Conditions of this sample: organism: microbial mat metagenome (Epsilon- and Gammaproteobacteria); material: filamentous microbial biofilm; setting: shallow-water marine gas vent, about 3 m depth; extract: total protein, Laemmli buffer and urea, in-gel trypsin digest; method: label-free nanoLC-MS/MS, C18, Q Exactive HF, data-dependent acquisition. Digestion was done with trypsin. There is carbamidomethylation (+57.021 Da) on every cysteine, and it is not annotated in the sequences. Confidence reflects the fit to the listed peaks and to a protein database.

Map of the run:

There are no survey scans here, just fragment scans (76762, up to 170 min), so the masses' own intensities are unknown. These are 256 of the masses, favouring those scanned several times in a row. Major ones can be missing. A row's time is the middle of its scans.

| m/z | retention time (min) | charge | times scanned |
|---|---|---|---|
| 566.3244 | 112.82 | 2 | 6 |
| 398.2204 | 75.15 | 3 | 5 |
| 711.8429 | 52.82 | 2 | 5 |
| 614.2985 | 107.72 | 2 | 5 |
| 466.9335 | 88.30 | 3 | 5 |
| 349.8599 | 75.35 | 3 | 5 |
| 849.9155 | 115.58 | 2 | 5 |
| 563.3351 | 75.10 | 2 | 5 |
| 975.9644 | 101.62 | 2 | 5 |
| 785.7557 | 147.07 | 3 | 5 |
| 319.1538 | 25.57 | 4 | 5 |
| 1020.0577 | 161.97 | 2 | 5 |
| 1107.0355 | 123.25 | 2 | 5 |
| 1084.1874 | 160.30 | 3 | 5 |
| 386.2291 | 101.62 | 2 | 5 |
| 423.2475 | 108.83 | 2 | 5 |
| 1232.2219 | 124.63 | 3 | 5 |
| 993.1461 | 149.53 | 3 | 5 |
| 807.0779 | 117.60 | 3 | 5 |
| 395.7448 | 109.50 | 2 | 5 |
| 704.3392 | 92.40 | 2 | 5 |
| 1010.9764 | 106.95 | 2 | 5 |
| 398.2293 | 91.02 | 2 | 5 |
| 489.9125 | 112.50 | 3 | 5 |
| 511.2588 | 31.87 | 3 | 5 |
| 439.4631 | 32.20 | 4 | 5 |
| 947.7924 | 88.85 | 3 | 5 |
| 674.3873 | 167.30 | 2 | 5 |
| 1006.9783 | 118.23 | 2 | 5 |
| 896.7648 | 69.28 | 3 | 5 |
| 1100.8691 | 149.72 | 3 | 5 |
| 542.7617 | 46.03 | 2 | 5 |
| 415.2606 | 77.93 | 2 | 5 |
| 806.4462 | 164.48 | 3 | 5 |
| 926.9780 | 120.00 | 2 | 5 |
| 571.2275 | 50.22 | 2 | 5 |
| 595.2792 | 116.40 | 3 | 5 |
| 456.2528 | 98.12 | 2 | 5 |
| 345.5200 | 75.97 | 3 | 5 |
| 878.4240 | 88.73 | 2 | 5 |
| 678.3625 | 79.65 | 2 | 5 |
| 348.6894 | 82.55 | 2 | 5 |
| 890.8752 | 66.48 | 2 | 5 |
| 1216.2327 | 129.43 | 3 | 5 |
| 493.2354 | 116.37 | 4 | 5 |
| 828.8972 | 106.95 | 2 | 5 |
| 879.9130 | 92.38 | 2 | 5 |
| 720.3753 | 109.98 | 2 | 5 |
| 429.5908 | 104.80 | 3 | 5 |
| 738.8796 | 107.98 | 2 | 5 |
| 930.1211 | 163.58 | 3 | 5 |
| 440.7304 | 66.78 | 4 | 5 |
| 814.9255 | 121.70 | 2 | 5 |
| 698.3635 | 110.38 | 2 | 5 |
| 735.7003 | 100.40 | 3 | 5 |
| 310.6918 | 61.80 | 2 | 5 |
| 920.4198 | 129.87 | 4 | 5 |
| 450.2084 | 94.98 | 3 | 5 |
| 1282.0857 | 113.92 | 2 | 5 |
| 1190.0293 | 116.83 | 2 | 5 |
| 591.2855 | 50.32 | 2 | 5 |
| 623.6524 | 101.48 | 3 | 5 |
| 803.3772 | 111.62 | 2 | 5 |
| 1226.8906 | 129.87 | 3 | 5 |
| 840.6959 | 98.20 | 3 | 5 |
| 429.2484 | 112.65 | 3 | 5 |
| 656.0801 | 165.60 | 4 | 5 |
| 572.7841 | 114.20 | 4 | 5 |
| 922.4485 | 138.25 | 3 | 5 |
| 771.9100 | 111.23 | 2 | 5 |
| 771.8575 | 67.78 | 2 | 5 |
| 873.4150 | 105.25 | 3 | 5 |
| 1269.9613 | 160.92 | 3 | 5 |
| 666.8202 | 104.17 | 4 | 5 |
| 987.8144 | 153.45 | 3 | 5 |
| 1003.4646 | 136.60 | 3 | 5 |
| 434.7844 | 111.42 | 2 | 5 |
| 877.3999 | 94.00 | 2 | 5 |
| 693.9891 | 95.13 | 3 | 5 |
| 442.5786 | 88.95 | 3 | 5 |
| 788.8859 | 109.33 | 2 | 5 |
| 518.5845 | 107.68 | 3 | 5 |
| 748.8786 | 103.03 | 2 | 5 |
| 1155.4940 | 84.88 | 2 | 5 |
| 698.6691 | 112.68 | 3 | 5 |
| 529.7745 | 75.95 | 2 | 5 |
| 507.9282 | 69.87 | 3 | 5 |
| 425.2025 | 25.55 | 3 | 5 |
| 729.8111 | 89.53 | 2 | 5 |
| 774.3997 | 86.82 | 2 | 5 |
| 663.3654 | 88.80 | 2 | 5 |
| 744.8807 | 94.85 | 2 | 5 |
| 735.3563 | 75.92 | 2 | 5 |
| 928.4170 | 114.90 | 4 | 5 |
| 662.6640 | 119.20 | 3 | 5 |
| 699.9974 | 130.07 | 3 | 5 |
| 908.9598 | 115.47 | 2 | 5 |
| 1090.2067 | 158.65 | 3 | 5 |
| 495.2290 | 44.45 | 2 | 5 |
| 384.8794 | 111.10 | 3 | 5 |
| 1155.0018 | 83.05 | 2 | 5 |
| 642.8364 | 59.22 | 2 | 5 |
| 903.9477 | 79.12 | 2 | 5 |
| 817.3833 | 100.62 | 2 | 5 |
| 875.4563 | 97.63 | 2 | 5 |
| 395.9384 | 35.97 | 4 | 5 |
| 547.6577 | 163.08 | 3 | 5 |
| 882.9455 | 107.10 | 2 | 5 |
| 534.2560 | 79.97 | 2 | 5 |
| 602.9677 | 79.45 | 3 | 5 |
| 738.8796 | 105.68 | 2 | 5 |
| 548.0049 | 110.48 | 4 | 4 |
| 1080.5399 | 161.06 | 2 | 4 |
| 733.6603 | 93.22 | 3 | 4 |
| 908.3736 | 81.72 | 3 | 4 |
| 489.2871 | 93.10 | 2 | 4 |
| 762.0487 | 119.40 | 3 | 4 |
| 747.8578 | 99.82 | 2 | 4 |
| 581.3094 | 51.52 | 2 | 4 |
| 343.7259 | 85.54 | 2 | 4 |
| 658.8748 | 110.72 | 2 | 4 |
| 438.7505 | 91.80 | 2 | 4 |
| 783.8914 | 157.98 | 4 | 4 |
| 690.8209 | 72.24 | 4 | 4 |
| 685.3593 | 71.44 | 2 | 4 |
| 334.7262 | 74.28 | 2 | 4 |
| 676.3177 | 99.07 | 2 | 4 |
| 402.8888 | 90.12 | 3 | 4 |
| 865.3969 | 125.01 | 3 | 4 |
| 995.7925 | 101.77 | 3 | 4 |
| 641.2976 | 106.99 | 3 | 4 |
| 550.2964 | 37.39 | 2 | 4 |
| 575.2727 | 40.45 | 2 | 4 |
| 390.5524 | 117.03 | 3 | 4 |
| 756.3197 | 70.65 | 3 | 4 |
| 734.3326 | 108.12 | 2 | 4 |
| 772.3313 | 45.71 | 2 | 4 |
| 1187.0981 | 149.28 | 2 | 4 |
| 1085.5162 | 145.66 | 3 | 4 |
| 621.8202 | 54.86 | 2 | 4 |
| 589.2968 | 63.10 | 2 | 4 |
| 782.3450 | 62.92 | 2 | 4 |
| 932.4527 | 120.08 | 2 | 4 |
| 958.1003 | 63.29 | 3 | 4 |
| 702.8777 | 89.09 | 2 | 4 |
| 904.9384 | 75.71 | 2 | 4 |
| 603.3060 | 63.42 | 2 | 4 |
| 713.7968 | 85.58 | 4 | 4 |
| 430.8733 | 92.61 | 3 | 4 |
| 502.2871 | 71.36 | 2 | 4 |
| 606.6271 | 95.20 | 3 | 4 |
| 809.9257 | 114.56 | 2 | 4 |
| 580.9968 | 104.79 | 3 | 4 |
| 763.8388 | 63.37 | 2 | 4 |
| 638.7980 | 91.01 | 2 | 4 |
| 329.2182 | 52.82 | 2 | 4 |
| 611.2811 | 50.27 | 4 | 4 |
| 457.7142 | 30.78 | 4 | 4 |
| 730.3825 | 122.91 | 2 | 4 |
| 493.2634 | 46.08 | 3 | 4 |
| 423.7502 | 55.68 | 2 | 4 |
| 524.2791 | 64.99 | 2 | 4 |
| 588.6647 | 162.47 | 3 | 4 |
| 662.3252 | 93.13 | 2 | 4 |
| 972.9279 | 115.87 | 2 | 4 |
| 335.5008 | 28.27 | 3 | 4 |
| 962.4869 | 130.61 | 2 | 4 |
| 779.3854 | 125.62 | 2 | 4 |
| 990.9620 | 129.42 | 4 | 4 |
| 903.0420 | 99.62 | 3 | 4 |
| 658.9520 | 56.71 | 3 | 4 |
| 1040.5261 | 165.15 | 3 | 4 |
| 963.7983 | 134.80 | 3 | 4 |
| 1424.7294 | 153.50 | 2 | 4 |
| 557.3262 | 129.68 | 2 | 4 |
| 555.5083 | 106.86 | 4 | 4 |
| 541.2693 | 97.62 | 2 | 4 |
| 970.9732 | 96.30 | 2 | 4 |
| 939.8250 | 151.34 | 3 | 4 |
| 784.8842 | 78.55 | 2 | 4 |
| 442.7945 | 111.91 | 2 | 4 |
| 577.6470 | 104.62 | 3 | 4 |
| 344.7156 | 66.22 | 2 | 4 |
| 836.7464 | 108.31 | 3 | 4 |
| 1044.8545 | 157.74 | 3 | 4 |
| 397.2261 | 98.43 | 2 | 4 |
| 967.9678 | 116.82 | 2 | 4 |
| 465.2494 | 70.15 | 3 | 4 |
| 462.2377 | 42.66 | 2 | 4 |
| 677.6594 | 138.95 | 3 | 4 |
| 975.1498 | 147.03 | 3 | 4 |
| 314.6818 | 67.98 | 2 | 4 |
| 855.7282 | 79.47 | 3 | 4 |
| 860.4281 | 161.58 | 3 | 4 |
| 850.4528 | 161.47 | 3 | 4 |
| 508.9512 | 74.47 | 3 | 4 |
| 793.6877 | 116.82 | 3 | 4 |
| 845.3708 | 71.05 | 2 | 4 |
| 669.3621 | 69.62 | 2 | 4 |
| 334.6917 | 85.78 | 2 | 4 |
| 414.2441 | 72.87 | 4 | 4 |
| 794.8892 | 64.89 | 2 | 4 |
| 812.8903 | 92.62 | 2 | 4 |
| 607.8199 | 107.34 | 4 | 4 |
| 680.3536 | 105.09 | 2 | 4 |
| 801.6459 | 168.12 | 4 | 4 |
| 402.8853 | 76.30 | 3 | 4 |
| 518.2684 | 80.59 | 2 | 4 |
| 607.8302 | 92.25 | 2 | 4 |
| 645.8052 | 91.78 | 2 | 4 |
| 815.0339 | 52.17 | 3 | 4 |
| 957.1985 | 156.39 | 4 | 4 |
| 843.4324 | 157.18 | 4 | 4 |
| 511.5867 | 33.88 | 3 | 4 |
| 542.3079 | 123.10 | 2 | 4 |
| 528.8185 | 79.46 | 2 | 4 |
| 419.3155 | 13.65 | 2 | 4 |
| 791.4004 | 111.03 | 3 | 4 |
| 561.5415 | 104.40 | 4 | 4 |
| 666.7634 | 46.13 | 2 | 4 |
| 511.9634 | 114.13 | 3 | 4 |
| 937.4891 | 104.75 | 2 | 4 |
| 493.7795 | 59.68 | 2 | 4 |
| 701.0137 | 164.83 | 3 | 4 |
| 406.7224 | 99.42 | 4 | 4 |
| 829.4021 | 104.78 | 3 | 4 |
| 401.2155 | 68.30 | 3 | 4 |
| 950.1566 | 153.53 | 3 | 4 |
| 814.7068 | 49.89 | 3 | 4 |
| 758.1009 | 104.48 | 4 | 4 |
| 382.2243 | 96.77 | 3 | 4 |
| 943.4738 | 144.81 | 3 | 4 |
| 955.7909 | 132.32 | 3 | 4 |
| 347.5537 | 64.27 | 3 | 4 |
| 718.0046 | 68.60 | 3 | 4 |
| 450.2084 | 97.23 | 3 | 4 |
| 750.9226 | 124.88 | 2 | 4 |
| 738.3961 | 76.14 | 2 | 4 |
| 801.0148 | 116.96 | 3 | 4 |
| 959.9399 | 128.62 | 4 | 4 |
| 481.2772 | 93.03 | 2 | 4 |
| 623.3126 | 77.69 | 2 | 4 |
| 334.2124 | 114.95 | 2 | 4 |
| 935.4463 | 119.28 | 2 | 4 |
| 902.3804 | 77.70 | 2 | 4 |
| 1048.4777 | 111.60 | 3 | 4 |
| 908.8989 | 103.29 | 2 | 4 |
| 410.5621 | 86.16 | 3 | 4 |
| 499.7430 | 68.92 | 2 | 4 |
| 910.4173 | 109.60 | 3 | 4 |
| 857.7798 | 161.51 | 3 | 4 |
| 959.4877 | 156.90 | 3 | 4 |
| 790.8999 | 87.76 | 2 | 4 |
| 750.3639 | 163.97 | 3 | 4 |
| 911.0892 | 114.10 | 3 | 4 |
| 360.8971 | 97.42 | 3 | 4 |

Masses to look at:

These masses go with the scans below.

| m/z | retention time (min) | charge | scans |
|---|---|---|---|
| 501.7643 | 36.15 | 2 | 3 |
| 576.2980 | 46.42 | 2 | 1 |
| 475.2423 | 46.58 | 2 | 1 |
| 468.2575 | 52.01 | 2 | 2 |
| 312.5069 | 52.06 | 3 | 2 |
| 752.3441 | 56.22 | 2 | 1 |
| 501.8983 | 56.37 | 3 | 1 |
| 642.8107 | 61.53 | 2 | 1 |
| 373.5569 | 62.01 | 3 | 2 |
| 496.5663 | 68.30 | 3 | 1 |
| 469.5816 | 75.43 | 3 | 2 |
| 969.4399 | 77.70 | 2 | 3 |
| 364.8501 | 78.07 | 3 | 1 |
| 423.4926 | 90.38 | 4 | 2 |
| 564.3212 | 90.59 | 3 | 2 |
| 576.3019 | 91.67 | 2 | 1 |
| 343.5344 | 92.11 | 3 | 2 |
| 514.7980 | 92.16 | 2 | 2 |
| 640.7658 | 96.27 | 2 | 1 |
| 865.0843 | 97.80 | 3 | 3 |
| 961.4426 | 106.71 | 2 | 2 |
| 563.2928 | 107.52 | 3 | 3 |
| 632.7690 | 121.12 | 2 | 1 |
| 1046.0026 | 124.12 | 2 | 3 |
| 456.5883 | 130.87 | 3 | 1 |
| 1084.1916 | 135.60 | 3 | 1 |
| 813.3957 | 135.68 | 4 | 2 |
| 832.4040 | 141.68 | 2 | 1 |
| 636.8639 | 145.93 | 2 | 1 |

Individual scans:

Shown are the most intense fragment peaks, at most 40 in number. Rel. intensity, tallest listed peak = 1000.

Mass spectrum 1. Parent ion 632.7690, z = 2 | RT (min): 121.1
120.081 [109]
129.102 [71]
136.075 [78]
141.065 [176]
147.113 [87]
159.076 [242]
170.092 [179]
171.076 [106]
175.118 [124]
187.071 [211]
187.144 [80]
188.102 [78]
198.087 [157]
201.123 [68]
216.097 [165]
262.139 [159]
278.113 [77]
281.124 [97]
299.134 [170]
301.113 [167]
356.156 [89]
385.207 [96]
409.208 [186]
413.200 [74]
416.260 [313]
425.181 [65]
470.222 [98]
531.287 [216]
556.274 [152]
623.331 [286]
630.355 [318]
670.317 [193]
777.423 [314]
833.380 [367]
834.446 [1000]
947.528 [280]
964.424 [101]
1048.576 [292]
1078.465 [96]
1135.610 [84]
Best match: GENMYNFFDK
Confidence in the match: 99%
Next best: none found
Peak identities: 120.081 (immonium F), 129.102 (y1-H2O), 136.075 (immonium Y), 147.113 (y1), 159.076 (a2), 187.071 (b2), 262.139 (y2), 301.113 (b3), 409.208 (y3), 425.181 (int YNF), 556.274 (y4), 670.317 (y5), 833.380 (y6), 964.424 (y7), 1078.465 (y8)
Probably mixed in: QSTLGFVDQLR (2+, m/z 632.34): 175.118 (y1), 216.097 (b2), 416.260 (y3), 531.287 (y4), 630.355 (y5), 777.423 (y6), 834.446 (y7), 947.528 (y8), 1048.576 (y9), 1135.610 (y10)

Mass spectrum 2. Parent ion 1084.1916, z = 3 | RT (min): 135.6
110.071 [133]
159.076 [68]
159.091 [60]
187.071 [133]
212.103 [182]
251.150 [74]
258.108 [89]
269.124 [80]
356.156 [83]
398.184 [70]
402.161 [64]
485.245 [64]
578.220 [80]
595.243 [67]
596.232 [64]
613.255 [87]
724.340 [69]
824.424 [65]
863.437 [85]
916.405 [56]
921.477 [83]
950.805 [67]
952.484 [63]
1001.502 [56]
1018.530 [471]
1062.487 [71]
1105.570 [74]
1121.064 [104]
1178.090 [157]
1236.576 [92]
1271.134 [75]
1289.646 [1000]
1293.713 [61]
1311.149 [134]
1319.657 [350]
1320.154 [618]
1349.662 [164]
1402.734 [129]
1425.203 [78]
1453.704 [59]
Best match: GEASGPNPWNATTLEWHLPSSPPPLENHSK
Confidence in the match: 99%
Next best: none found
Peak identities: 110.071 (immonium H), 159.076 (a2), 159.091 (immonium W), 187.071 (b2), 212.103 (int PN), 251.150 (int HL), 258.108 (b3), 269.124 (int GPN), 356.156 (int SGPN), 398.184 (int NPW), 402.161 (b5), 485.245 (y4), 595.243 (b7-H2O), 596.232 (b7-NH3), 613.255 (b7), 824.424 (y7), 863.437 (y15++), 916.405 (b17-NH3++), 921.477 (y8), 1001.502 (y9-NH3), 1018.530 (y9), 1105.570 (y10), 1121.064 (y20++), 1178.090 (y21++), 1271.134 (y22++), 1289.646 (y12), 1311.149 (y23-NH3++), 1319.657 (y23++), 1320.154 (y23++ iso1), 1402.734 (y13), 1425.203 (y25++), 1453.704 (y26++)

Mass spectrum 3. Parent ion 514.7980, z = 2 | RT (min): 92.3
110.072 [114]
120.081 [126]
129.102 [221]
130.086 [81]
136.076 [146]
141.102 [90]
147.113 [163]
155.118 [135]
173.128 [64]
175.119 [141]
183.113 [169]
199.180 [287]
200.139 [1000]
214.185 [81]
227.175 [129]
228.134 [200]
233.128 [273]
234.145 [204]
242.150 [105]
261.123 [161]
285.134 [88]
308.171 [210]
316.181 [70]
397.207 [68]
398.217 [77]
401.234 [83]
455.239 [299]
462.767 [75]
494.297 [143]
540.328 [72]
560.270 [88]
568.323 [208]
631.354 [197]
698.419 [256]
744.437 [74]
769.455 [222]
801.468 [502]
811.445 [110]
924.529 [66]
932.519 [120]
Best match: NIGLHFISK
Confidence in the match: 99%
Next best: none found
Peak identities: 110.072 (immonium H), 120.081 (immonium F), 129.102 (y1-H2O), 130.086 (y1-NH3), 147.113 (y1), 200.139 (a2), 228.134 (b2), 234.145 (y2), 285.134 (int HF), 308.171 (int GLH), 316.181 (y5++), 398.217 (int LHF), 401.234 (y7++), 455.239 (int GLHF), 494.297 (y4), 631.354 (y5), 744.437 (y6), 801.468 (y7)

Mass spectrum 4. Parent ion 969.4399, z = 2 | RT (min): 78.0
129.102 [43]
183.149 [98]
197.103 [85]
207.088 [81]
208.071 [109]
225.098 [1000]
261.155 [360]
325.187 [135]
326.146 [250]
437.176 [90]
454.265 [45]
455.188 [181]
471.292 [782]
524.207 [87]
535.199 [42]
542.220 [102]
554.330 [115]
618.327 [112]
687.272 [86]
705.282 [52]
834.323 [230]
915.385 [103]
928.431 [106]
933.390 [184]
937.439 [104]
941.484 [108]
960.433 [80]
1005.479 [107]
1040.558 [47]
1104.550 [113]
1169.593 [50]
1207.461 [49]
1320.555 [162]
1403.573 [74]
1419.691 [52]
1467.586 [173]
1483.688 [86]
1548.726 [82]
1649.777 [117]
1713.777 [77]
Best match: SHTESYQVCS[+27.9949]LM[+15.9949]PINK
Confidence in the match: 90%
Next best: none found
Peak identities: 129.102 (y1-H2O), 197.103 (a2), 207.088 (b2-H2O), 225.098 (b2), 261.155 (y2), 325.187 (int PIN), 326.146 (b3), 437.176 (b4-H2O), 454.265 (y4-NH3), 455.188 (b4), 471.292 (y4), 524.207 (b5-H2O), 542.220 (b5), 554.330 (y5-CH4SO), 618.327 (y5), 687.272 (b6-H2O), 705.282 (b6), 915.385 (b8-NH3), 937.439 (precursor-CH4SO++), 960.433 (precursor-H2O++), 1169.593 (y10-CH4SO), 1207.461 (b10), 1320.555 (b11), 1419.691 (y12-CH4SO), 1467.586 (b12), 1483.688 (y12), 1548.726 (y13-CH4SO), 1649.777 (y14-CH4SO), 1713.777 (y14)

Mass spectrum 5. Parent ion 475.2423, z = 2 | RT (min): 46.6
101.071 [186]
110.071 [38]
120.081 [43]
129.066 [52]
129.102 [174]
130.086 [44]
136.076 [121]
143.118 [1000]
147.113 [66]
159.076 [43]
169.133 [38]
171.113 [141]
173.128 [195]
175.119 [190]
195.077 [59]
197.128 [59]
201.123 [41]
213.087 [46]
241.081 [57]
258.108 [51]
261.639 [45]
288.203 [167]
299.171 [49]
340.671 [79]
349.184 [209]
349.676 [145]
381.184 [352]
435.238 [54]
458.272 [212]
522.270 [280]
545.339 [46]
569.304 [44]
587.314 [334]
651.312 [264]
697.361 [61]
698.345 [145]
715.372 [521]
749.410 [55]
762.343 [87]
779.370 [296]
Best match: GIQESM[+15.9949]LR
Confidence in the match: 99%
Next best: none found
Peak identities: 101.071 (immonium Q), 143.118 (a2), 171.113 (b2), 175.119 (y1), 258.108 (int QE), 261.639 (y4++), 288.203 (y2), 299.171 (b3), 381.184 (y6-H2O++), 435.238 (y3), 458.272 (y4-CH4SO), 522.270 (y4), 587.314 (y5-CH4SO), 651.312 (y5), 715.372 (y6-CH4SO), 762.343 (y6-NH3), 779.370 (y6)

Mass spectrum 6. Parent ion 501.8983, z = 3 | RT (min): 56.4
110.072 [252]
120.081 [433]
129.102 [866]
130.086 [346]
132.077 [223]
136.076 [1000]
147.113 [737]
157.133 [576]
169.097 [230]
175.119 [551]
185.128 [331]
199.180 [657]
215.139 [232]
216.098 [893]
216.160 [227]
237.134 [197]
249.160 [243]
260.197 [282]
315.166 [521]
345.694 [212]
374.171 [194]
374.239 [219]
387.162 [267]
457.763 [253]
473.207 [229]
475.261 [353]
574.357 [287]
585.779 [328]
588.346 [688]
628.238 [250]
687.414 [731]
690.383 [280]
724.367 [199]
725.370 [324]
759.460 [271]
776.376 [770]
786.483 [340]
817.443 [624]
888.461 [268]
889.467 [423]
Best match: HVM[+15.9949]EDADPEFVAK
Confidence in the match: 90%
Next best: none found
Peak identities: 110.072 (immonium H), 120.081 (immonium F), 129.102 (y1-H2O), 130.086 (y1-NH3), 147.113 (y1), 237.134 (b2), 345.694 (y6++), 628.238 (b5), 690.383 (y6)

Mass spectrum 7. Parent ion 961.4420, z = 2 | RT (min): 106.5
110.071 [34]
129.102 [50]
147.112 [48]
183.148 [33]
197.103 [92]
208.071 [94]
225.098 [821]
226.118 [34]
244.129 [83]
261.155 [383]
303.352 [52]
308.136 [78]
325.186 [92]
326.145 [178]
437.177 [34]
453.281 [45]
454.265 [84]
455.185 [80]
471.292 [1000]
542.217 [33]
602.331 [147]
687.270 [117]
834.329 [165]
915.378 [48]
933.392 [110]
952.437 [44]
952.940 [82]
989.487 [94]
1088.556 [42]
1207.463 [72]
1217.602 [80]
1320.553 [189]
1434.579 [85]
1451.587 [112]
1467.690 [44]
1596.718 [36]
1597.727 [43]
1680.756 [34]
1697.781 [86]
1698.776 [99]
Compared with scan 4, the neutral mass is about 16.00 Da lighter. The peaks in common include that scan's b2, b3, b4, b5, b10, b11, y2 and y4. Shifted by that mass: that scan's b12 to 1451.587, y5 to 602.331, y12 to 1467.690, y14 to 1697.781.
Best match: SHTESYQVCS[+27.9949]LMPINK
Confidence in the match: 90%
Next best: none found
Peak identities: 110.071 (immonium H), 129.102 (y1-H2O), 147.112 (y1), 197.103 (a2), 225.098 (b2), 244.129 (y2-NH3), 261.155 (y2), 308.136 (b3-H2O), 325.186 (int PIN), 326.145 (b3), 437.177 (b4-H2O), 453.281 (y4-H2O), 454.265 (y4-NH3), 455.185 (b4), 471.292 (y4), 542.217 (b5), 602.331 (y5), 687.270 (b6-H2O), 915.378 (b8-NH3), 952.437 (precursor-H2O++), 952.940 (precursor-H2O++ iso1), 1207.463 (b10), 1217.602 (y10), 1320.553 (b11), 1451.587 (b12), 1467.690 (y12), 1680.756 (y14-NH3), 1697.781 (y14), 1698.776 (y14 iso1)

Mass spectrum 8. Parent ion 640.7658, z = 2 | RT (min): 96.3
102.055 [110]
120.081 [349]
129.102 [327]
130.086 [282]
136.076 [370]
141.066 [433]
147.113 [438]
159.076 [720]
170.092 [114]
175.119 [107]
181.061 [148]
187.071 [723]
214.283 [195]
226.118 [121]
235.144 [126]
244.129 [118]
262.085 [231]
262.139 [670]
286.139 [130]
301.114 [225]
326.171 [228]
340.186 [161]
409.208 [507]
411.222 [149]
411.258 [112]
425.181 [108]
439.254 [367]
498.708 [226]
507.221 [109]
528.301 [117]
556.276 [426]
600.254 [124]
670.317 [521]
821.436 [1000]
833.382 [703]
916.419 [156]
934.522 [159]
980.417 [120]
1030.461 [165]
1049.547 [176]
Compared with scan 1, this peptide measures about 15.99 Da heavier. The peaks in common include scan 1's b2, b3, y1, y2, y3, y4, y5 and y6. Shifted by that mass: that scan's y7 to 980.417.
Best match: GENM[+15.9949]YNFFDK
Confidence in the match: 99%
Next best: none found
Peak identities: 102.055 (immonium E), 120.081 (immonium F), 129.102 (y1-H2O), 130.086 (y1-NH3), 136.076 (immonium Y), 147.113 (y1), 159.076 (a2), 187.071 (b2), 244.129 (y2-H2O), 262.085 (int NM[+15.9949]), 262.139 (y2), 301.114 (b3), 409.208 (y3), 425.181 (int YNF), 556.276 (y4), 670.317 (y5), 833.382 (y6), 916.419 (y7-CH4SO), 980.417 (y7), 1030.461 (y8-CH4SO)
Probably mixed in: GEVYSSTFDLPAQNHVR (3+, m/z 640.65): 175.119 (y1), 286.139 (b3), 821.436 (y7), 934.522 (y8), 1049.547 (y9)

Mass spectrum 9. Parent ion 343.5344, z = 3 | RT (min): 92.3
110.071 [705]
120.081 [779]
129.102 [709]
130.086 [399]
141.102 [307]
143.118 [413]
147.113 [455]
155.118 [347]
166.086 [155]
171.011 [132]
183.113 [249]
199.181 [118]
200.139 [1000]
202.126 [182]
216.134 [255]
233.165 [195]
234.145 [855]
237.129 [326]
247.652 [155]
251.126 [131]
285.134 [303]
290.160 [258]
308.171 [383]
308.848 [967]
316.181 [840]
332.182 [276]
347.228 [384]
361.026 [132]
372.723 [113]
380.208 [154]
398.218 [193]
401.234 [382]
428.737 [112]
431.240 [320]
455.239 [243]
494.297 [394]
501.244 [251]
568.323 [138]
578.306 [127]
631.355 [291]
The same neutral mass as scan 3, in a different charge state and at about the same time. Shared peaks include that scan's y1, y2, y4, y5, y5++ and y7++.
Best match: NIGLHFISK
Confidence in the match: 99%
Next best: none found
Peak identities: 110.071 (immonium H), 120.081 (immonium F), 129.102 (y1-H2O), 130.086 (y1-NH3), 147.113 (y1), 200.139 (a2), 216.134 (y2-H2O), 234.145 (y2), 247.652 (y4++), 285.134 (int HF), 308.171 (int GLH), 316.181 (y5++), 347.228 (y3), 372.723 (y6++), 398.218 (int LHF), 401.234 (y7++), 455.239 (int GLHF), 494.297 (y4), 631.355 (y5)

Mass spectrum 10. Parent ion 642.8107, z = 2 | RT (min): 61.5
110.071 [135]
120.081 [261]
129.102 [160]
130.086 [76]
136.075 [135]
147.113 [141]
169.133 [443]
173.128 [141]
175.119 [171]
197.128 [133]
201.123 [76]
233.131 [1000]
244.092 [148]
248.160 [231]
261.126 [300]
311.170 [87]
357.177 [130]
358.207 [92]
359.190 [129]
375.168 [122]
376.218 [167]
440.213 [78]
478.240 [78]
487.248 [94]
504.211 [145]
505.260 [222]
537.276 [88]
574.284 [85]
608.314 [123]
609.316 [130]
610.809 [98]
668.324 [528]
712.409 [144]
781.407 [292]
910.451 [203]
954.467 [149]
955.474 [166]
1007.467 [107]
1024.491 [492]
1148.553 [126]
Best match: M[+15.9949]LNEIYEQTK
Confidence in the match: 99%
Next best: none found
Peak identities: 129.102 (y1-H2O), 130.086 (y1-NH3), 136.075 (immonium Y), 147.113 (y1), 197.128 (b2-CH4SO), 233.131 (a2), 244.092 (int NE), 248.160 (y2), 261.126 (b2), 311.170 (b3-CH4SO), 357.177 (int LNE), 358.207 (y3-H2O), 359.190 (y3-NH3), 375.168 (b3), 376.218 (y3), 440.213 (b4-CH4SO), 487.248 (y4-H2O), 504.211 (b4), 505.260 (y4), 610.809 (precursor-CH4SO++), 668.324 (y5), 781.407 (y6), 910.451 (y7), 1007.467 (y8-NH3), 1024.491 (y8)

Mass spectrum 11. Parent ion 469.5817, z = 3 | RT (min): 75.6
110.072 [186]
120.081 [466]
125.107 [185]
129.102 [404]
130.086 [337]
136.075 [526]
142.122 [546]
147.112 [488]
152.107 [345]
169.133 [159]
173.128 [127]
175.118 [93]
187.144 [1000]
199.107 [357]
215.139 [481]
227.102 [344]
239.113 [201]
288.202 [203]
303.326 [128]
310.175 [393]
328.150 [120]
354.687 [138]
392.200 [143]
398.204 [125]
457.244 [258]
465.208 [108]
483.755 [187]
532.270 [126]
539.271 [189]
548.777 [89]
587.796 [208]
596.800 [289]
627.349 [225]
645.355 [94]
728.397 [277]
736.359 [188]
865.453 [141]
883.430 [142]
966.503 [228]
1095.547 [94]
Best match: LTPETHTGIFYK
Confidence in the match: 99%
Next best: none found
Peak identities: 110.072 (immonium H), 120.081 (immonium F), 129.102 (y1-H2O), 130.086 (y1-NH3), 136.075 (immonium Y), 147.112 (y1), 187.144 (a2), 199.107 (int TP), 215.139 (b2), 227.102 (int PE), 239.113 (int TH), 310.175 (y2), 328.150 (int TPE), 398.204 (y10+++), 457.244 (y3), 465.208 (int PETH), 483.755 (y8++), 539.271 (y9-H2O++), 587.796 (y10-H2O++), 596.800 (y10++), 627.349 (y5), 728.397 (y6), 865.453 (y7), 966.503 (y8), 1095.547 (y9)

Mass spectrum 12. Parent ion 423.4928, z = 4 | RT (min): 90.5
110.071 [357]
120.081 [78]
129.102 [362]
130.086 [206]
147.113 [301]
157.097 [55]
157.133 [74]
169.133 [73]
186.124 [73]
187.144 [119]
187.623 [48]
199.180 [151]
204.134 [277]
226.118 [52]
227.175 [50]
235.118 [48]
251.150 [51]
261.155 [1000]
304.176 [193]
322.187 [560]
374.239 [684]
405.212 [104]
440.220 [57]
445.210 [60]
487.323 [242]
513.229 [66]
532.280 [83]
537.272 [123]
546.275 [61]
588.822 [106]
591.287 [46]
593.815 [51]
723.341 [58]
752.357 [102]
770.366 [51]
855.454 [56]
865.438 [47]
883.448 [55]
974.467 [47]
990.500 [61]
Best match: ALHPGDDKGVTILIGGK
Confidence in the match: 99%
Next best: none found
Peak identities: 110.071 (immonium H), 129.102 (y1-H2O), 130.086 (y1-NH3), 147.113 (y1), 157.097 (int GV), 157.133 (a2), 186.124 (y2-H2O), 187.623 (y4++), 199.180 (int IL-CO), 204.134 (y2), 227.175 (int IL), 235.118 (int HP), 251.150 (int LH), 261.155 (y3), 304.176 (b3-H2O), 322.187 (b3), 374.239 (y4), 487.323 (y5), 513.229 (int PGDDK), 537.272 (b11-H2O++), 546.275 (b11++), 591.287 (b6), 593.815 (b12-H2O++), 990.500 (b10)

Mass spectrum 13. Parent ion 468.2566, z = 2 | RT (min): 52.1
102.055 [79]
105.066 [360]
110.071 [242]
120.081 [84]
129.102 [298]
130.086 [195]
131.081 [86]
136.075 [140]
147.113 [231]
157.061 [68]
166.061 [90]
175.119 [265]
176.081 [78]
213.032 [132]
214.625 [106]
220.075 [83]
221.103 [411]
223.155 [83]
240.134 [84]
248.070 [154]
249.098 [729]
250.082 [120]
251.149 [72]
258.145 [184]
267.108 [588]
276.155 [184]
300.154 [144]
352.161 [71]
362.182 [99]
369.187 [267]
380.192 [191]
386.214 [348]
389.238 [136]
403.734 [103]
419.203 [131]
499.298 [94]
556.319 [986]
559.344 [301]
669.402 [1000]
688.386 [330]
Best match: EHLGLPNR
Confidence in the match: 99%
Next best: none found
Peak identities: 102.055 (a1), 110.071 (immonium H), 175.119 (y1), 223.155 (int HL-CO), 249.098 (b2-H2O), 251.149 (int HL), 267.108 (b2), 362.182 (b3-H2O), 369.187 (y3-NH3), 380.192 (b3), 386.214 (y3), 403.734 (y7++), 419.203 (b4-H2O), 499.298 (y4), 556.319 (y5), 669.402 (y6)

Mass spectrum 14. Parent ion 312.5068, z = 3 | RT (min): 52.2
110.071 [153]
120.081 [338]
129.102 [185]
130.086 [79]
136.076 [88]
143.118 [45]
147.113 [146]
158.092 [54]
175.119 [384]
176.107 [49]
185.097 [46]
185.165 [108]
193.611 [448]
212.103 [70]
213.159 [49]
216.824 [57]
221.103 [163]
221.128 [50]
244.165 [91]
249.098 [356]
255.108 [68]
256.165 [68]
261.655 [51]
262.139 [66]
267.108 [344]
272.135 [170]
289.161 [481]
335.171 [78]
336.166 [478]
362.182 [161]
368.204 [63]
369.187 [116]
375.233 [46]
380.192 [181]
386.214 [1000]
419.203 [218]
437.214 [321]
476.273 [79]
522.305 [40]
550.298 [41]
Same neutral mass as scan 13, at another charge and at about the same time. Shared peaks include that scan's b2, b3, y1 and y3.
Best match: EHLGLPNR
Confidence in the match: 98%
Next best: none found
Peak identities: 110.071 (immonium H), 158.092 (y1-NH3), 175.119 (y1), 185.097 (y3-NH3++), 193.611 (y3++), 212.103 (int PN), 249.098 (b2-H2O), 267.108 (b2), 272.135 (y2-NH3), 289.161 (y2), 362.182 (b3-H2O), 368.204 (y3-H2O), 369.187 (y3-NH3), 380.192 (b3), 386.214 (y3), 419.203 (b4-H2O), 437.214 (b4), 522.305 (a5), 550.298 (b5)

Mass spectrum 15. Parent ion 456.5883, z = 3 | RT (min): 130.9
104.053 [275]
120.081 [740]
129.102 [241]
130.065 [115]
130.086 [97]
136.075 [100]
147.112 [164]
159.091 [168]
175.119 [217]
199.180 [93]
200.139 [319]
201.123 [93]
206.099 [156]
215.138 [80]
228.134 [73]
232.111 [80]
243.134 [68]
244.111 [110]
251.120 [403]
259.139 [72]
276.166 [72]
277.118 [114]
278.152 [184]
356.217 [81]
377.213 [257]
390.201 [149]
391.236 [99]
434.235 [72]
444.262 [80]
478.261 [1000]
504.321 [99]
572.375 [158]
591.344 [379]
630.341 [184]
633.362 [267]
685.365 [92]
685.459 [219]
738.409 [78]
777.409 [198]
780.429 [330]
Best match: KMIAWFITTTR
Confidence in the match: 99%
Next best: none found
Peak identities: 104.053 (immonium M), 120.081 (immonium F), 159.091 (immonium W), 175.119 (y1), 215.138 (int IT), 259.139 (y2-NH3), 276.166 (y2), 377.213 (y3), 444.262 (b4), 478.261 (y4), 591.344 (y5), 630.341 (b5), 738.409 (y6), 777.409 (b6)

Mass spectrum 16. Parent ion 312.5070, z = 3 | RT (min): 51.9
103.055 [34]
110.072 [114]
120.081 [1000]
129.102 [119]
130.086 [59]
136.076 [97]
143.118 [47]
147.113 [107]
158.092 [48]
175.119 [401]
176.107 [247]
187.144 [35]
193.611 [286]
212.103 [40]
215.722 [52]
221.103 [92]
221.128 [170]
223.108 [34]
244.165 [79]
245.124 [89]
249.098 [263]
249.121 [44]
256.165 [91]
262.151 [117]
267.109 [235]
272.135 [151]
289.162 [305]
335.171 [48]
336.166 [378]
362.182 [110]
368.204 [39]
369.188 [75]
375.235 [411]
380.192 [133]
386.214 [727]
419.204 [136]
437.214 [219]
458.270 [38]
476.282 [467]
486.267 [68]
Same neutral mass as scan 13, in a different charge state and at about the same time. Recurring here: scan 13's b2, b3, y1 and y3.
Best match: EHLGLPNR
Confidence in the match: 99%
Next best: none found
Peak identities: 110.072 (immonium H), 158.092 (y1-NH3), 175.119 (y1), 193.611 (y3++), 212.103 (int PN), 249.098 (b2-H2O), 267.109 (b2), 272.135 (y2-NH3), 289.162 (y2), 362.182 (b3-H2O), 368.204 (y3-H2O), 369.188 (y3-NH3), 380.192 (b3), 386.214 (y3), 419.204 (b4-H2O), 437.214 (b4)

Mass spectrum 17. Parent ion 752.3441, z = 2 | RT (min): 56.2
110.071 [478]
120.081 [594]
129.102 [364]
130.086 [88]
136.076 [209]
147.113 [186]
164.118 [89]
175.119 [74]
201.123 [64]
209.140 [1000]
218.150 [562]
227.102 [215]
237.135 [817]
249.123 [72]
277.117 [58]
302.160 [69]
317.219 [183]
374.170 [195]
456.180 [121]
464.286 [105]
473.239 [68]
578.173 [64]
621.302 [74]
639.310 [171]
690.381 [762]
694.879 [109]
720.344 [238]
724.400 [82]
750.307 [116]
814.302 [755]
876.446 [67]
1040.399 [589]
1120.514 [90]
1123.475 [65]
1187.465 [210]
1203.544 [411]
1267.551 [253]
Same neutral mass as scan 6, in a different charge state and at about the same time. Recurring here: that scan's b2, y1 and y6.
Best match: HVM[+15.9949]EDADPEFVAK
Confidence in the match: 99%
Next best: none found
Peak identities: 110.071 (immonium H), 120.081 (immonium F), 129.102 (y1-H2O), 130.086 (y1-NH3), 147.113 (y1), 201.123 (y2-NH3), 209.140 (a2), 218.150 (y2), 227.102 (int PE), 237.135 (b2), 249.123 (int EF-CO), 277.117 (int EF), 317.219 (y3), 374.170 (int PEF), 456.180 (b8++), 464.286 (y4), 473.239 (int PEFV), 690.381 (y6), 720.344 (precursor-CH4SO++), 750.307 (b7-CH4SO), 814.302 (b7), 876.446 (y8), 1040.399 (b9), 1120.514 (y10), 1123.475 (b10-CH4SO), 1187.465 (b10), 1203.544 (y11-CH4SO), 1267.551 (y11)

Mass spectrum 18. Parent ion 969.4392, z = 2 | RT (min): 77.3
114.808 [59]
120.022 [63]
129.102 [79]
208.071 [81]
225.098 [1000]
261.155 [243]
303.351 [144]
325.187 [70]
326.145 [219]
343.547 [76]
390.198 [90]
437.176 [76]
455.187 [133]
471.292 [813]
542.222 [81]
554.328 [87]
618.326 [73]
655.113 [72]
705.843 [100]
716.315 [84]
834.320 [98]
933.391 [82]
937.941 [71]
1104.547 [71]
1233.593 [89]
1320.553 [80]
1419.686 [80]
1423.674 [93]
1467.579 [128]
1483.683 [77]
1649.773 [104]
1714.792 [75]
Same precursor as scan 4. Recurring here: that scan's b4, b5, b11, b12, y2, y4, y5 and y12.
Best match: SHTESYQVCS[+27.9949]LM[+15.9949]PINK
Confidence in the match: 85%
Next best: none found
Peak identities: 129.102 (y1-H2O), 225.098 (b2), 261.155 (y2), 325.187 (int PIN), 326.145 (b3), 437.176 (b4-H2O), 455.187 (b4), 471.292 (y4), 542.222 (b5), 554.328 (y5-CH4SO), 618.326 (y5), 1233.593 (y10), 1320.553 (b11), 1419.686 (y12-CH4SO), 1467.579 (b12), 1483.683 (y12), 1649.773 (y14-CH4SO)

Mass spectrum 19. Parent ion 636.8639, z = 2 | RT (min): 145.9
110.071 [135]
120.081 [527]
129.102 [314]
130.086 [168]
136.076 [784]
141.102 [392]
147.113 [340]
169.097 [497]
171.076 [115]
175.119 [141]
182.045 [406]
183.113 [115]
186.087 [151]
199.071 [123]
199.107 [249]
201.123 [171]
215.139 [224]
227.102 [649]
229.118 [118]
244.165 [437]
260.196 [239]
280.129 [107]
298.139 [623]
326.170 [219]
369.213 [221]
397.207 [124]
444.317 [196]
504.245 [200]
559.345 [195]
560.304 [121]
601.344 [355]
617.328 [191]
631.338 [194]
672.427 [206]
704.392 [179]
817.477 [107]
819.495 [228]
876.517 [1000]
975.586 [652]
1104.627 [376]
Best match: APEIGFVDAILK
Confidence in the match: 99%
Next best: none found
Peak identities: 120.081 (immonium F), 129.102 (y1-H2O), 130.086 (y1-NH3), 141.102 (a2), 147.113 (y1), 169.097 (b2), 260.196 (y2), 280.129 (b3-H2O), 298.139 (b3), 397.207 (int PEIG), 444.317 (y4), 559.345 (y5), 601.344 (y11++), 975.586 (y9), 1104.627 (y10)

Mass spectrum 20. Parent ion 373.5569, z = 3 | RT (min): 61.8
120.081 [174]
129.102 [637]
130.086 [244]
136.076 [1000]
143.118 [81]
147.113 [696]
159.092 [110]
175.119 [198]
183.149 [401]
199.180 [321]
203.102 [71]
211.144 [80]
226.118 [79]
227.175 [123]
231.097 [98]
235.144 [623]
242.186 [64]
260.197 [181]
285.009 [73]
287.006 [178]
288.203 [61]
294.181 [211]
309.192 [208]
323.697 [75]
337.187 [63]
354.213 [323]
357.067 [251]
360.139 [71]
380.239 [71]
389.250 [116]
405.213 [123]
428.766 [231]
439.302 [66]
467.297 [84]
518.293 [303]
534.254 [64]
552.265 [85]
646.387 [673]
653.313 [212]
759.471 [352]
Best match: YVPLKETLR
Confidence in the match: 99%
Next best: none found
Peak identities: 136.076 (immonium Y), 175.119 (y1), 183.149 (int PL-CO), 203.102 (int ET-CO), 211.144 (int PL), 231.097 (int ET), 235.144 (a2), 242.186 (int LK), 288.203 (y2), 323.697 (y5++), 380.239 (y6++), 389.250 (y3), 428.766 (y7++), 518.293 (y4), 646.387 (y5), 759.471 (y6)

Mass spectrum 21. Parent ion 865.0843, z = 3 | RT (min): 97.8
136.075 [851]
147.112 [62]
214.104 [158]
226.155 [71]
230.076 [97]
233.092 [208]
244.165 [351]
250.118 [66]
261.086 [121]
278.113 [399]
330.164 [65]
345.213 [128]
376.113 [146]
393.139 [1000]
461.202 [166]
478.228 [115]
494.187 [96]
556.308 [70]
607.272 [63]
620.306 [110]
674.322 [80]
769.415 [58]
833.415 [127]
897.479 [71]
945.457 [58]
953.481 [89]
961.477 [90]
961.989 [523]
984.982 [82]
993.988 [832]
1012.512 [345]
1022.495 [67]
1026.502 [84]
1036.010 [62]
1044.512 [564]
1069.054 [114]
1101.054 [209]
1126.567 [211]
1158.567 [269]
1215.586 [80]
Best match: YNDIVPALRE[+14.0157]ECGVQNTM[+15.9949]QTPK
Confidence in the match: 15%
Next best: YNDIVPALREE[+14.0157]CGVQNTM[+15.9949]QTPK, probability 15%; YNDIVPALR[+14.0157]EECGVQNTM[+15.9949]QTPK, probability 10%
Too few site-determining ions to place the modification firmly.
Peak identities for the leading candidate: 136.075 (immonium Y), 147.112 (y1), 226.155 (y2-H2O), 230.076 (int ND), 244.165 (y2), 250.118 (a2), 261.086 (b2-NH3), 278.113 (b2), 345.213 (y3), 376.113 (b3-NH3), 393.139 (b3), 556.308 (y5-CH4SO), 620.306 (y5), 1012.512 (y18-CH4SO++), 1044.512 (y18++), 1069.054 (y19-CH4SO++), 1101.054 (y19++), 1126.567 (y20-CH4SO++), 1158.567 (y20++), 1215.586 (y21++)

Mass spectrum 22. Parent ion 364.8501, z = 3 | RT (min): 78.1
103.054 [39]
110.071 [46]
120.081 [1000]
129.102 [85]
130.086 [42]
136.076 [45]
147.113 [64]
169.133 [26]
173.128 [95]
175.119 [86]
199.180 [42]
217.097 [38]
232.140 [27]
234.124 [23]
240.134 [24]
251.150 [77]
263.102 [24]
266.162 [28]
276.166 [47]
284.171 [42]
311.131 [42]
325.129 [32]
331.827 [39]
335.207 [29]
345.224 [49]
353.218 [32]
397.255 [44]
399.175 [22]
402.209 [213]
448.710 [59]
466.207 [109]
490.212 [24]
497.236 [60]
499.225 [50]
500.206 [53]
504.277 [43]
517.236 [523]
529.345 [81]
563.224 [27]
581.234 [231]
Best match: VPVGEEVLGR and a calcium ion in place of two protons (+37.947 Da), position not fixed by the fragments
Confidence in the match: 40%
Next best: none found
Peak identities: 169.133 (a2), 175.119 (y1), 232.140 (y2), 331.827 (y9+++), 335.207 (b4-H2O), 345.224 (y3), 353.218 (b4), 399.175 (y7++), 448.710 (y8++), 497.236 (y9++)

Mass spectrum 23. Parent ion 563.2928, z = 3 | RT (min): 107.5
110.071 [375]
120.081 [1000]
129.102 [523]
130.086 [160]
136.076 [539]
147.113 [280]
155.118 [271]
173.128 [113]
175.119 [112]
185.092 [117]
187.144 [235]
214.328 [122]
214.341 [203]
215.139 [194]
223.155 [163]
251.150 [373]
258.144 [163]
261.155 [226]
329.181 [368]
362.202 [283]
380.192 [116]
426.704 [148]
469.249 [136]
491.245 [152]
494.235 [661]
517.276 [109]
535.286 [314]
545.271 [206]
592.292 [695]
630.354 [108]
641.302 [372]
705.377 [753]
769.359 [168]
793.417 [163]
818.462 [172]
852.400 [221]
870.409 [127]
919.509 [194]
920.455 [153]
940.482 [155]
Best match: HLENFQTIITETNK
Confidence in the match: 99%
Next best: none found
Peak identities: 110.071 (immonium H), 120.081 (immonium F), 129.102 (y1-H2O), 130.086 (y1-NH3), 147.113 (y1), 187.144 (int TI-CO), 215.139 (int TI), 223.155 (a2), 251.150 (b2), 261.155 (y2), 362.202 (y3), 380.192 (b3), 426.704 (b7-H2O++), 491.245 (y4), 494.235 (b4), 592.292 (y5), 641.302 (b5), 705.377 (y6), 769.359 (b6), 818.462 (y7), 852.400 (b7-H2O), 870.409 (b7), 919.509 (y8)

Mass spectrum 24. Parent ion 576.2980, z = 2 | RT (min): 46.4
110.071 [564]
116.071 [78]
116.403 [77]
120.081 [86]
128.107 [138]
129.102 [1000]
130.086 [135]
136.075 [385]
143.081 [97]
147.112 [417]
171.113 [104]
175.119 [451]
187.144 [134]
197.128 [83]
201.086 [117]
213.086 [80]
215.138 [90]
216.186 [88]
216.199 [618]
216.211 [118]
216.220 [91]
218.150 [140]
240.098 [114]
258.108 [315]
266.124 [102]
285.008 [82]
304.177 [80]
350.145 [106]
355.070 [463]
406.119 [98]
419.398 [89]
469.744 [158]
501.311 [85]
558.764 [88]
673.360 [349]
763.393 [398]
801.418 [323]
Best match: not identified

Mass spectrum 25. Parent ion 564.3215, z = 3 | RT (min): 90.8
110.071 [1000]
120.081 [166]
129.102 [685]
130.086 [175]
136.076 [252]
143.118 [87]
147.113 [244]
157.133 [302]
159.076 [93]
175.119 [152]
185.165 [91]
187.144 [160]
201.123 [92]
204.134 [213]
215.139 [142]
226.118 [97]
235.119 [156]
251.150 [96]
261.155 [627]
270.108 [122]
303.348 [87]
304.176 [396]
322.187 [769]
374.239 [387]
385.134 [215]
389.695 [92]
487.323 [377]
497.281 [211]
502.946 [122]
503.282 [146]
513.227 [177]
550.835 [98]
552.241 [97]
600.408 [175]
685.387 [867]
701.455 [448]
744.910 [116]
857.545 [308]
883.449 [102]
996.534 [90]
Same neutral mass as scan 12, in a different charge state and at about the same time. The peaks in common include that scan's b3, y1, y2, y3, y4 and y5.
Best match: ALHPGDDKGVTILIGGK
Confidence in the match: 99%
Next best: none found
Peak identities: 110.071 (immonium H), 129.102 (y1-H2O), 130.086 (y1-NH3), 147.113 (y1), 157.133 (a2), 187.144 (int TI-CO), 201.123 (int VT), 204.134 (y2), 215.139 (int TI), 235.119 (int HP), 251.150 (int LH), 261.155 (y3), 270.108 (int PGD), 304.176 (b3-H2O), 322.187 (b3), 374.239 (y4), 385.134 (int PGDD), 487.323 (y5), 502.946 (y15+++), 503.282 (y15+++ iso1), 513.227 (int PGDDK), 550.835 (y11++), 600.408 (y6), 685.387 (y14++), 701.455 (y7), 744.910 (y15-H2O++), 857.545 (y9)

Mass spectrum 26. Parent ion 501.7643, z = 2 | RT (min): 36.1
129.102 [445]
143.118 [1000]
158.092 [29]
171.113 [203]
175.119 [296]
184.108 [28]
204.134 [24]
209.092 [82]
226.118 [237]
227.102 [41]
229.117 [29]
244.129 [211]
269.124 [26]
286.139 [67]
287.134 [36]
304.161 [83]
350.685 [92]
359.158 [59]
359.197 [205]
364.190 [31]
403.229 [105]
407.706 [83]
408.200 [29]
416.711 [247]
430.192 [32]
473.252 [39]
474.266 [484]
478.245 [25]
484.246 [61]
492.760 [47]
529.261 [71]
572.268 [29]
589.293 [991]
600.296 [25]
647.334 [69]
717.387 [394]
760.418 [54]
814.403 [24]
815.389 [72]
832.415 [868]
Best match: GIDKDAVER
Confidence in the match: 99%
Next best: none found
Peak identities: 143.118 (a2), 158.092 (y1-NH3), 171.113 (b2), 175.119 (y1), 229.117 (int ID), 244.129 (int DK), 286.139 (b3), 287.134 (y2-NH3), 304.161 (y2), 350.685 (y6-NH3++), 359.158 (int DKD), 359.197 (y6++), 403.229 (y3), 407.706 (y7-H2O++), 408.200 (y7-NH3++), 416.711 (y7++), 430.192 (int DKDA), 473.252 (y8++), 474.266 (y4), 492.760 (precursor-H2O++), 529.261 (b5), 572.268 (y5-NH3), 589.293 (y5), 600.296 (b6), 717.387 (y6), 814.403 (y7-H2O), 815.389 (y7-NH3), 832.415 (y7)

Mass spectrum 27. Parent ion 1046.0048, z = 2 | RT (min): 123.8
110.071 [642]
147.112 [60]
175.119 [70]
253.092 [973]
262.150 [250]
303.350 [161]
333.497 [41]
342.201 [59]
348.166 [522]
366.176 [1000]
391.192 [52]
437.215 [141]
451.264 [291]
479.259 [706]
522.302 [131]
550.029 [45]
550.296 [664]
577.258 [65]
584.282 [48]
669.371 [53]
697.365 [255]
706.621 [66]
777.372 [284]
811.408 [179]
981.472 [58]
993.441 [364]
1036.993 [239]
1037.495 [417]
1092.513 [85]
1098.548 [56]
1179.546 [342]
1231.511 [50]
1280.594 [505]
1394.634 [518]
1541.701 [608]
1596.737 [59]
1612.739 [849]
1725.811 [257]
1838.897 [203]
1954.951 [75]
Best match: HDLIAFNTSVSESLGEESR
Confidence in the match: 99%
Next best: none found
Peak identities: 110.071 (immonium H), 175.119 (y1), 253.092 (b2), 262.150 (y2), 342.201 (int DLI), 348.166 (b3-H2O), 366.176 (b3), 391.192 (y3), 451.264 (a4), 479.259 (b4), 522.302 (a5), 550.296 (b5), 577.258 (y5), 669.371 (a6), 697.365 (b6), 777.372 (y7), 811.408 (b7), 981.472 (b9-H2O), 993.441 (y9), 1036.993 (precursor-H2O++), 1037.495 (precursor-NH3++), 1092.513 (y10), 1098.548 (b10), 1179.546 (y11), 1280.594 (y12), 1394.634 (y13), 1541.701 (y14), 1612.739 (y15), 1725.811 (y16), 1838.897 (y17)

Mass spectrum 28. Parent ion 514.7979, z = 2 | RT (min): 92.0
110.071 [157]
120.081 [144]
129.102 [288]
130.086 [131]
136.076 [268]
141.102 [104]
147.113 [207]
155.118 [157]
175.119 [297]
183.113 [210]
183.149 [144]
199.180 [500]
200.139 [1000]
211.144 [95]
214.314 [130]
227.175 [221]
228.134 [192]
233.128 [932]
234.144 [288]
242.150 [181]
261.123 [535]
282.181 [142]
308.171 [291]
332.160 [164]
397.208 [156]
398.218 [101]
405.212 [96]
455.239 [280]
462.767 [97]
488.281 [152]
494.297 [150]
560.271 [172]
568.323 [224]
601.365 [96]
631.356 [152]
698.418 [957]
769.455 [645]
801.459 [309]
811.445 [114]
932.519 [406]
Same neutral mass as scan 9, at another charge and at about the same time. Recurring here: that scan's y1, y2, y4 and y5.
Best match: NIGLHFISK
Confidence in the match: 99%
Next best: none found
Peak identities: 110.071 (immonium H), 120.081 (immonium F), 129.102 (y1-H2O), 130.086 (y1-NH3), 147.113 (y1), 200.139 (a2), 228.134 (b2), 234.144 (y2), 308.171 (int GLH), 398.218 (int LHF), 455.239 (int GLHF), 494.297 (y4), 631.356 (y5), 801.459 (y7)

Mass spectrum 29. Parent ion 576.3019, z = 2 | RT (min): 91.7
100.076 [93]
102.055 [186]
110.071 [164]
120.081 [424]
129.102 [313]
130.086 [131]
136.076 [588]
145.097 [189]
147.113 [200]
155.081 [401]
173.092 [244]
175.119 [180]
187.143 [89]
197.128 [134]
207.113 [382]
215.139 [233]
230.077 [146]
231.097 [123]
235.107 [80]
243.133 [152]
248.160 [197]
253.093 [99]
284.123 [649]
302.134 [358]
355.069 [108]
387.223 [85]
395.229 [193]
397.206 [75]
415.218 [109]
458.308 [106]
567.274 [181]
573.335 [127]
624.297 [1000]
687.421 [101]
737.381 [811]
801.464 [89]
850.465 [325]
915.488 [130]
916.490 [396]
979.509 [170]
Best match: ATEILGGDFTK
Confidence in the match: 50%
Next best: ATELLGGDFTK, probability 50%
The I/L forms fit the peaks equally well.
Peak identities for the leading candidate: 102.055 (immonium E), 120.081 (immonium F), 129.102 (y1-H2O), 130.086 (y1-NH3), 145.097 (a2), 147.113 (y1), 155.081 (b2-H2O), 173.092 (b2), 215.139 (int EI-CO), 230.077 (int GGD), 231.097 (int TE), 243.133 (int EI), 248.160 (y2), 284.123 (b3-H2O), 302.134 (b3), 387.223 (a4), 395.229 (y3), 397.206 (b4-H2O), 415.218 (b4), 567.274 (y5), 624.297 (y6), 737.381 (y7), 850.465 (y8), 979.509 (y9)

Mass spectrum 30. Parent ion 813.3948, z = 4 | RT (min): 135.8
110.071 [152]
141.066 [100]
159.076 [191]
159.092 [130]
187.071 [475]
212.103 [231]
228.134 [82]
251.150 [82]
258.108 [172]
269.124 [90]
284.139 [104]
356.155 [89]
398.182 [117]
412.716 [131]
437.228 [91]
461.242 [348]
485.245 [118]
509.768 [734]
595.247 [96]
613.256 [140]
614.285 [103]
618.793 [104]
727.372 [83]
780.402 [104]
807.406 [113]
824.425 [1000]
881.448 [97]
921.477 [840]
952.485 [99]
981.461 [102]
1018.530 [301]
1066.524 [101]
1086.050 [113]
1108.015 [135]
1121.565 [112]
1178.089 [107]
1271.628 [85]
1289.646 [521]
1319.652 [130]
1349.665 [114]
The same neutral mass as scan 2, at another charge and at about the same time. The peaks in common include that scan's b7, y4, y7, y8, y9, y12, y21++ and y23++.
Best match: GEASGPNPWNATTLEWHLPSSPPPLENHSK
Confidence in the match: 90%
Next best: none found
Peak identities: 110.071 (immonium H), 159.076 (a2), 159.092 (immonium W), 187.071 (b2), 212.103 (int PN), 251.150 (int HL), 258.108 (b3), 269.124 (int GPN), 284.139 (int PW), 356.155 (int SGPN), 398.182 (int NPW), 412.716 (y7++), 437.228 (int WHL), 461.242 (y8++), 485.245 (y4), 509.768 (y9++), 595.247 (b7-H2O), 613.256 (b7), 614.285 (y5), 727.372 (y6), 824.425 (y7), 921.477 (y8), 981.461 (b18++), 1018.530 (y9), 1108.015 (b21-H2O++), 1178.089 (y21++), 1271.628 (y12-H2O), 1289.646 (y12), 1319.652 (y23++)

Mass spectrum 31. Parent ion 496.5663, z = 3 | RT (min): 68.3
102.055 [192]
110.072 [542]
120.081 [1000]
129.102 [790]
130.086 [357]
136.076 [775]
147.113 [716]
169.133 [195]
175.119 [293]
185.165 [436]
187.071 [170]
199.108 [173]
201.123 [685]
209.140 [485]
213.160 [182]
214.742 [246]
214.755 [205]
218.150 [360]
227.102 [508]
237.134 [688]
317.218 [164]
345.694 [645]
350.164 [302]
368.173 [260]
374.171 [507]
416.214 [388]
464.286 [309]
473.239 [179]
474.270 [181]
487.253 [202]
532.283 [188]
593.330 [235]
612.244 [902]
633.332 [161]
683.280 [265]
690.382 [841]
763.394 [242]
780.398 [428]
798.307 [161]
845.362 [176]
Relative to scan 6, this peptide measures about 16.00 Da lighter. Shared peaks include scan 6's b2, y1, y6 and y6++. Moved by the same mass: that scan's b5 to 612.244.
Best match: HVMEDADPEFVAK
Confidence in the match: 99%
Next best: none found
Peak identities: 102.055 (immonium E), 110.072 (immonium H), 120.081 (immonium F), 129.102 (y1-H2O), 130.086 (y1-NH3), 147.113 (y1), 187.071 (int DA), 199.108 (int PE-CO), 201.123 (y2-NH3), 209.140 (a2), 218.150 (y2), 227.102 (int PE), 237.134 (b2), 317.218 (y3), 345.694 (y6++), 350.164 (b3-H2O), 368.173 (b3), 374.171 (int PEF), 464.286 (y4), 473.239 (int PEFV), 593.330 (y5), 612.244 (b5), 683.280 (b6), 690.382 (y6), 798.307 (b7)

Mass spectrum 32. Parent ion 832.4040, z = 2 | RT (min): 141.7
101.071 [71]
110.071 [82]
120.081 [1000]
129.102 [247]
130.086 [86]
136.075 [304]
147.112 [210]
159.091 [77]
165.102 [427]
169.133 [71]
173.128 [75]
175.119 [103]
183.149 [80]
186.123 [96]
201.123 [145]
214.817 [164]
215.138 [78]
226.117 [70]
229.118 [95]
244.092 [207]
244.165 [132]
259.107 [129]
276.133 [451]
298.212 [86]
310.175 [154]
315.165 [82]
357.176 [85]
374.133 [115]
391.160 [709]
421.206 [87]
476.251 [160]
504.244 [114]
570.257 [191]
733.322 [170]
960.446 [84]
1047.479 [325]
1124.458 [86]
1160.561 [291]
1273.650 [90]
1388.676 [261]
Best match: FQDIISNLYMEYK
Confidence in the match: 99%
Next best: none found
Peak identities: 101.071 (immonium Q), 120.081 (immonium F), 129.102 (y1-H2O), 130.086 (y1-NH3), 136.075 (immonium Y), 147.112 (y1), 173.128 (int IS-CO), 201.123 (int IS), 229.118 (int DI), 244.092 (int QD), 259.107 (b2-NH3), 276.133 (b2), 310.175 (y2), 315.165 (int ISN), 357.176 (int QDI), 374.133 (b3-NH3), 391.160 (b3), 421.206 (y3-H2O), 476.251 (a4), 504.244 (b4), 570.257 (y4), 733.322 (y5), 960.446 (y7), 1047.479 (y8), 1160.561 (y9), 1273.650 (y10), 1388.676 (y11)

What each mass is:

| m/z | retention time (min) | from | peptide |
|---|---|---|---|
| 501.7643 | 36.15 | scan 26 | GIDKDAVER |
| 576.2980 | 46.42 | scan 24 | unknown |
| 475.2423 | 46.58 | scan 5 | GIQESM[+15.9949]LR |
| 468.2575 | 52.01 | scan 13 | EHLGLPNR |
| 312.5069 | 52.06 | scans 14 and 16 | EHLGLPNR |
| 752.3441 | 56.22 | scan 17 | HVM[+15.9949]EDADPEFVAK |
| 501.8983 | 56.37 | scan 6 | HVM[+15.9949]EDADPEFVAK |
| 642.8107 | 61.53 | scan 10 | M[+15.9949]LNEIYEQTK |
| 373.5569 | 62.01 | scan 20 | YVPLKETLR |
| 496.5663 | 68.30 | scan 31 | HVMEDADPEFVAK |
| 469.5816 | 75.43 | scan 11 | LTPETHTGIFYK |
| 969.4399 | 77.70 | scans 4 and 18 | SHTESYQVCS[+27.9949]LM[+15.9949]PINK |
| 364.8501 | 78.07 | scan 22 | VPVGEEVLGR, carrying a calcium ion in place of two protons (+37.947 Da) at an undetermined site (only a guess) |
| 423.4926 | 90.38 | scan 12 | ALHPGDDKGVTILIGGK |
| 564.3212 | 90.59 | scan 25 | ALHPGDDKGVTILIGGK |
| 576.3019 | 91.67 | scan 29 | ATEILGGDFTK (I or L uncertain) |
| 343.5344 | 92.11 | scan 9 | NIGLHFISK |
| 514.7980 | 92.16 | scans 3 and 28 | NIGLHFISK |
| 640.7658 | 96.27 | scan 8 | GENM[+15.9949]YNFFDK |
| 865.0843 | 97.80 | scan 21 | YNDIVPALRE[+14.0157]ECGVQNTM[+15.9949]QTPK (only a guess) |
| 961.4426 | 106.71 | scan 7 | SHTESYQVCS[+27.9949]LMPINK |
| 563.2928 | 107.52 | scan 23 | HLENFQTIITETNK |
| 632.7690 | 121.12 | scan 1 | GENMYNFFDK |
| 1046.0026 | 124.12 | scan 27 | HDLIAFNTSVSESLGEESR |
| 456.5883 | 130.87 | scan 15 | KMIAWFITTTR |
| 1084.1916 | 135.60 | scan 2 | GEASGPNPWNATTLEWHLPSSPPPLENHSK |
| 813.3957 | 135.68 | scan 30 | GEASGPNPWNATTLEWHLPSSPPPLENHSK |
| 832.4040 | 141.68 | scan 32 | FQDIISNLYMEYK |
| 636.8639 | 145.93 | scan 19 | APEIGFVDAILK |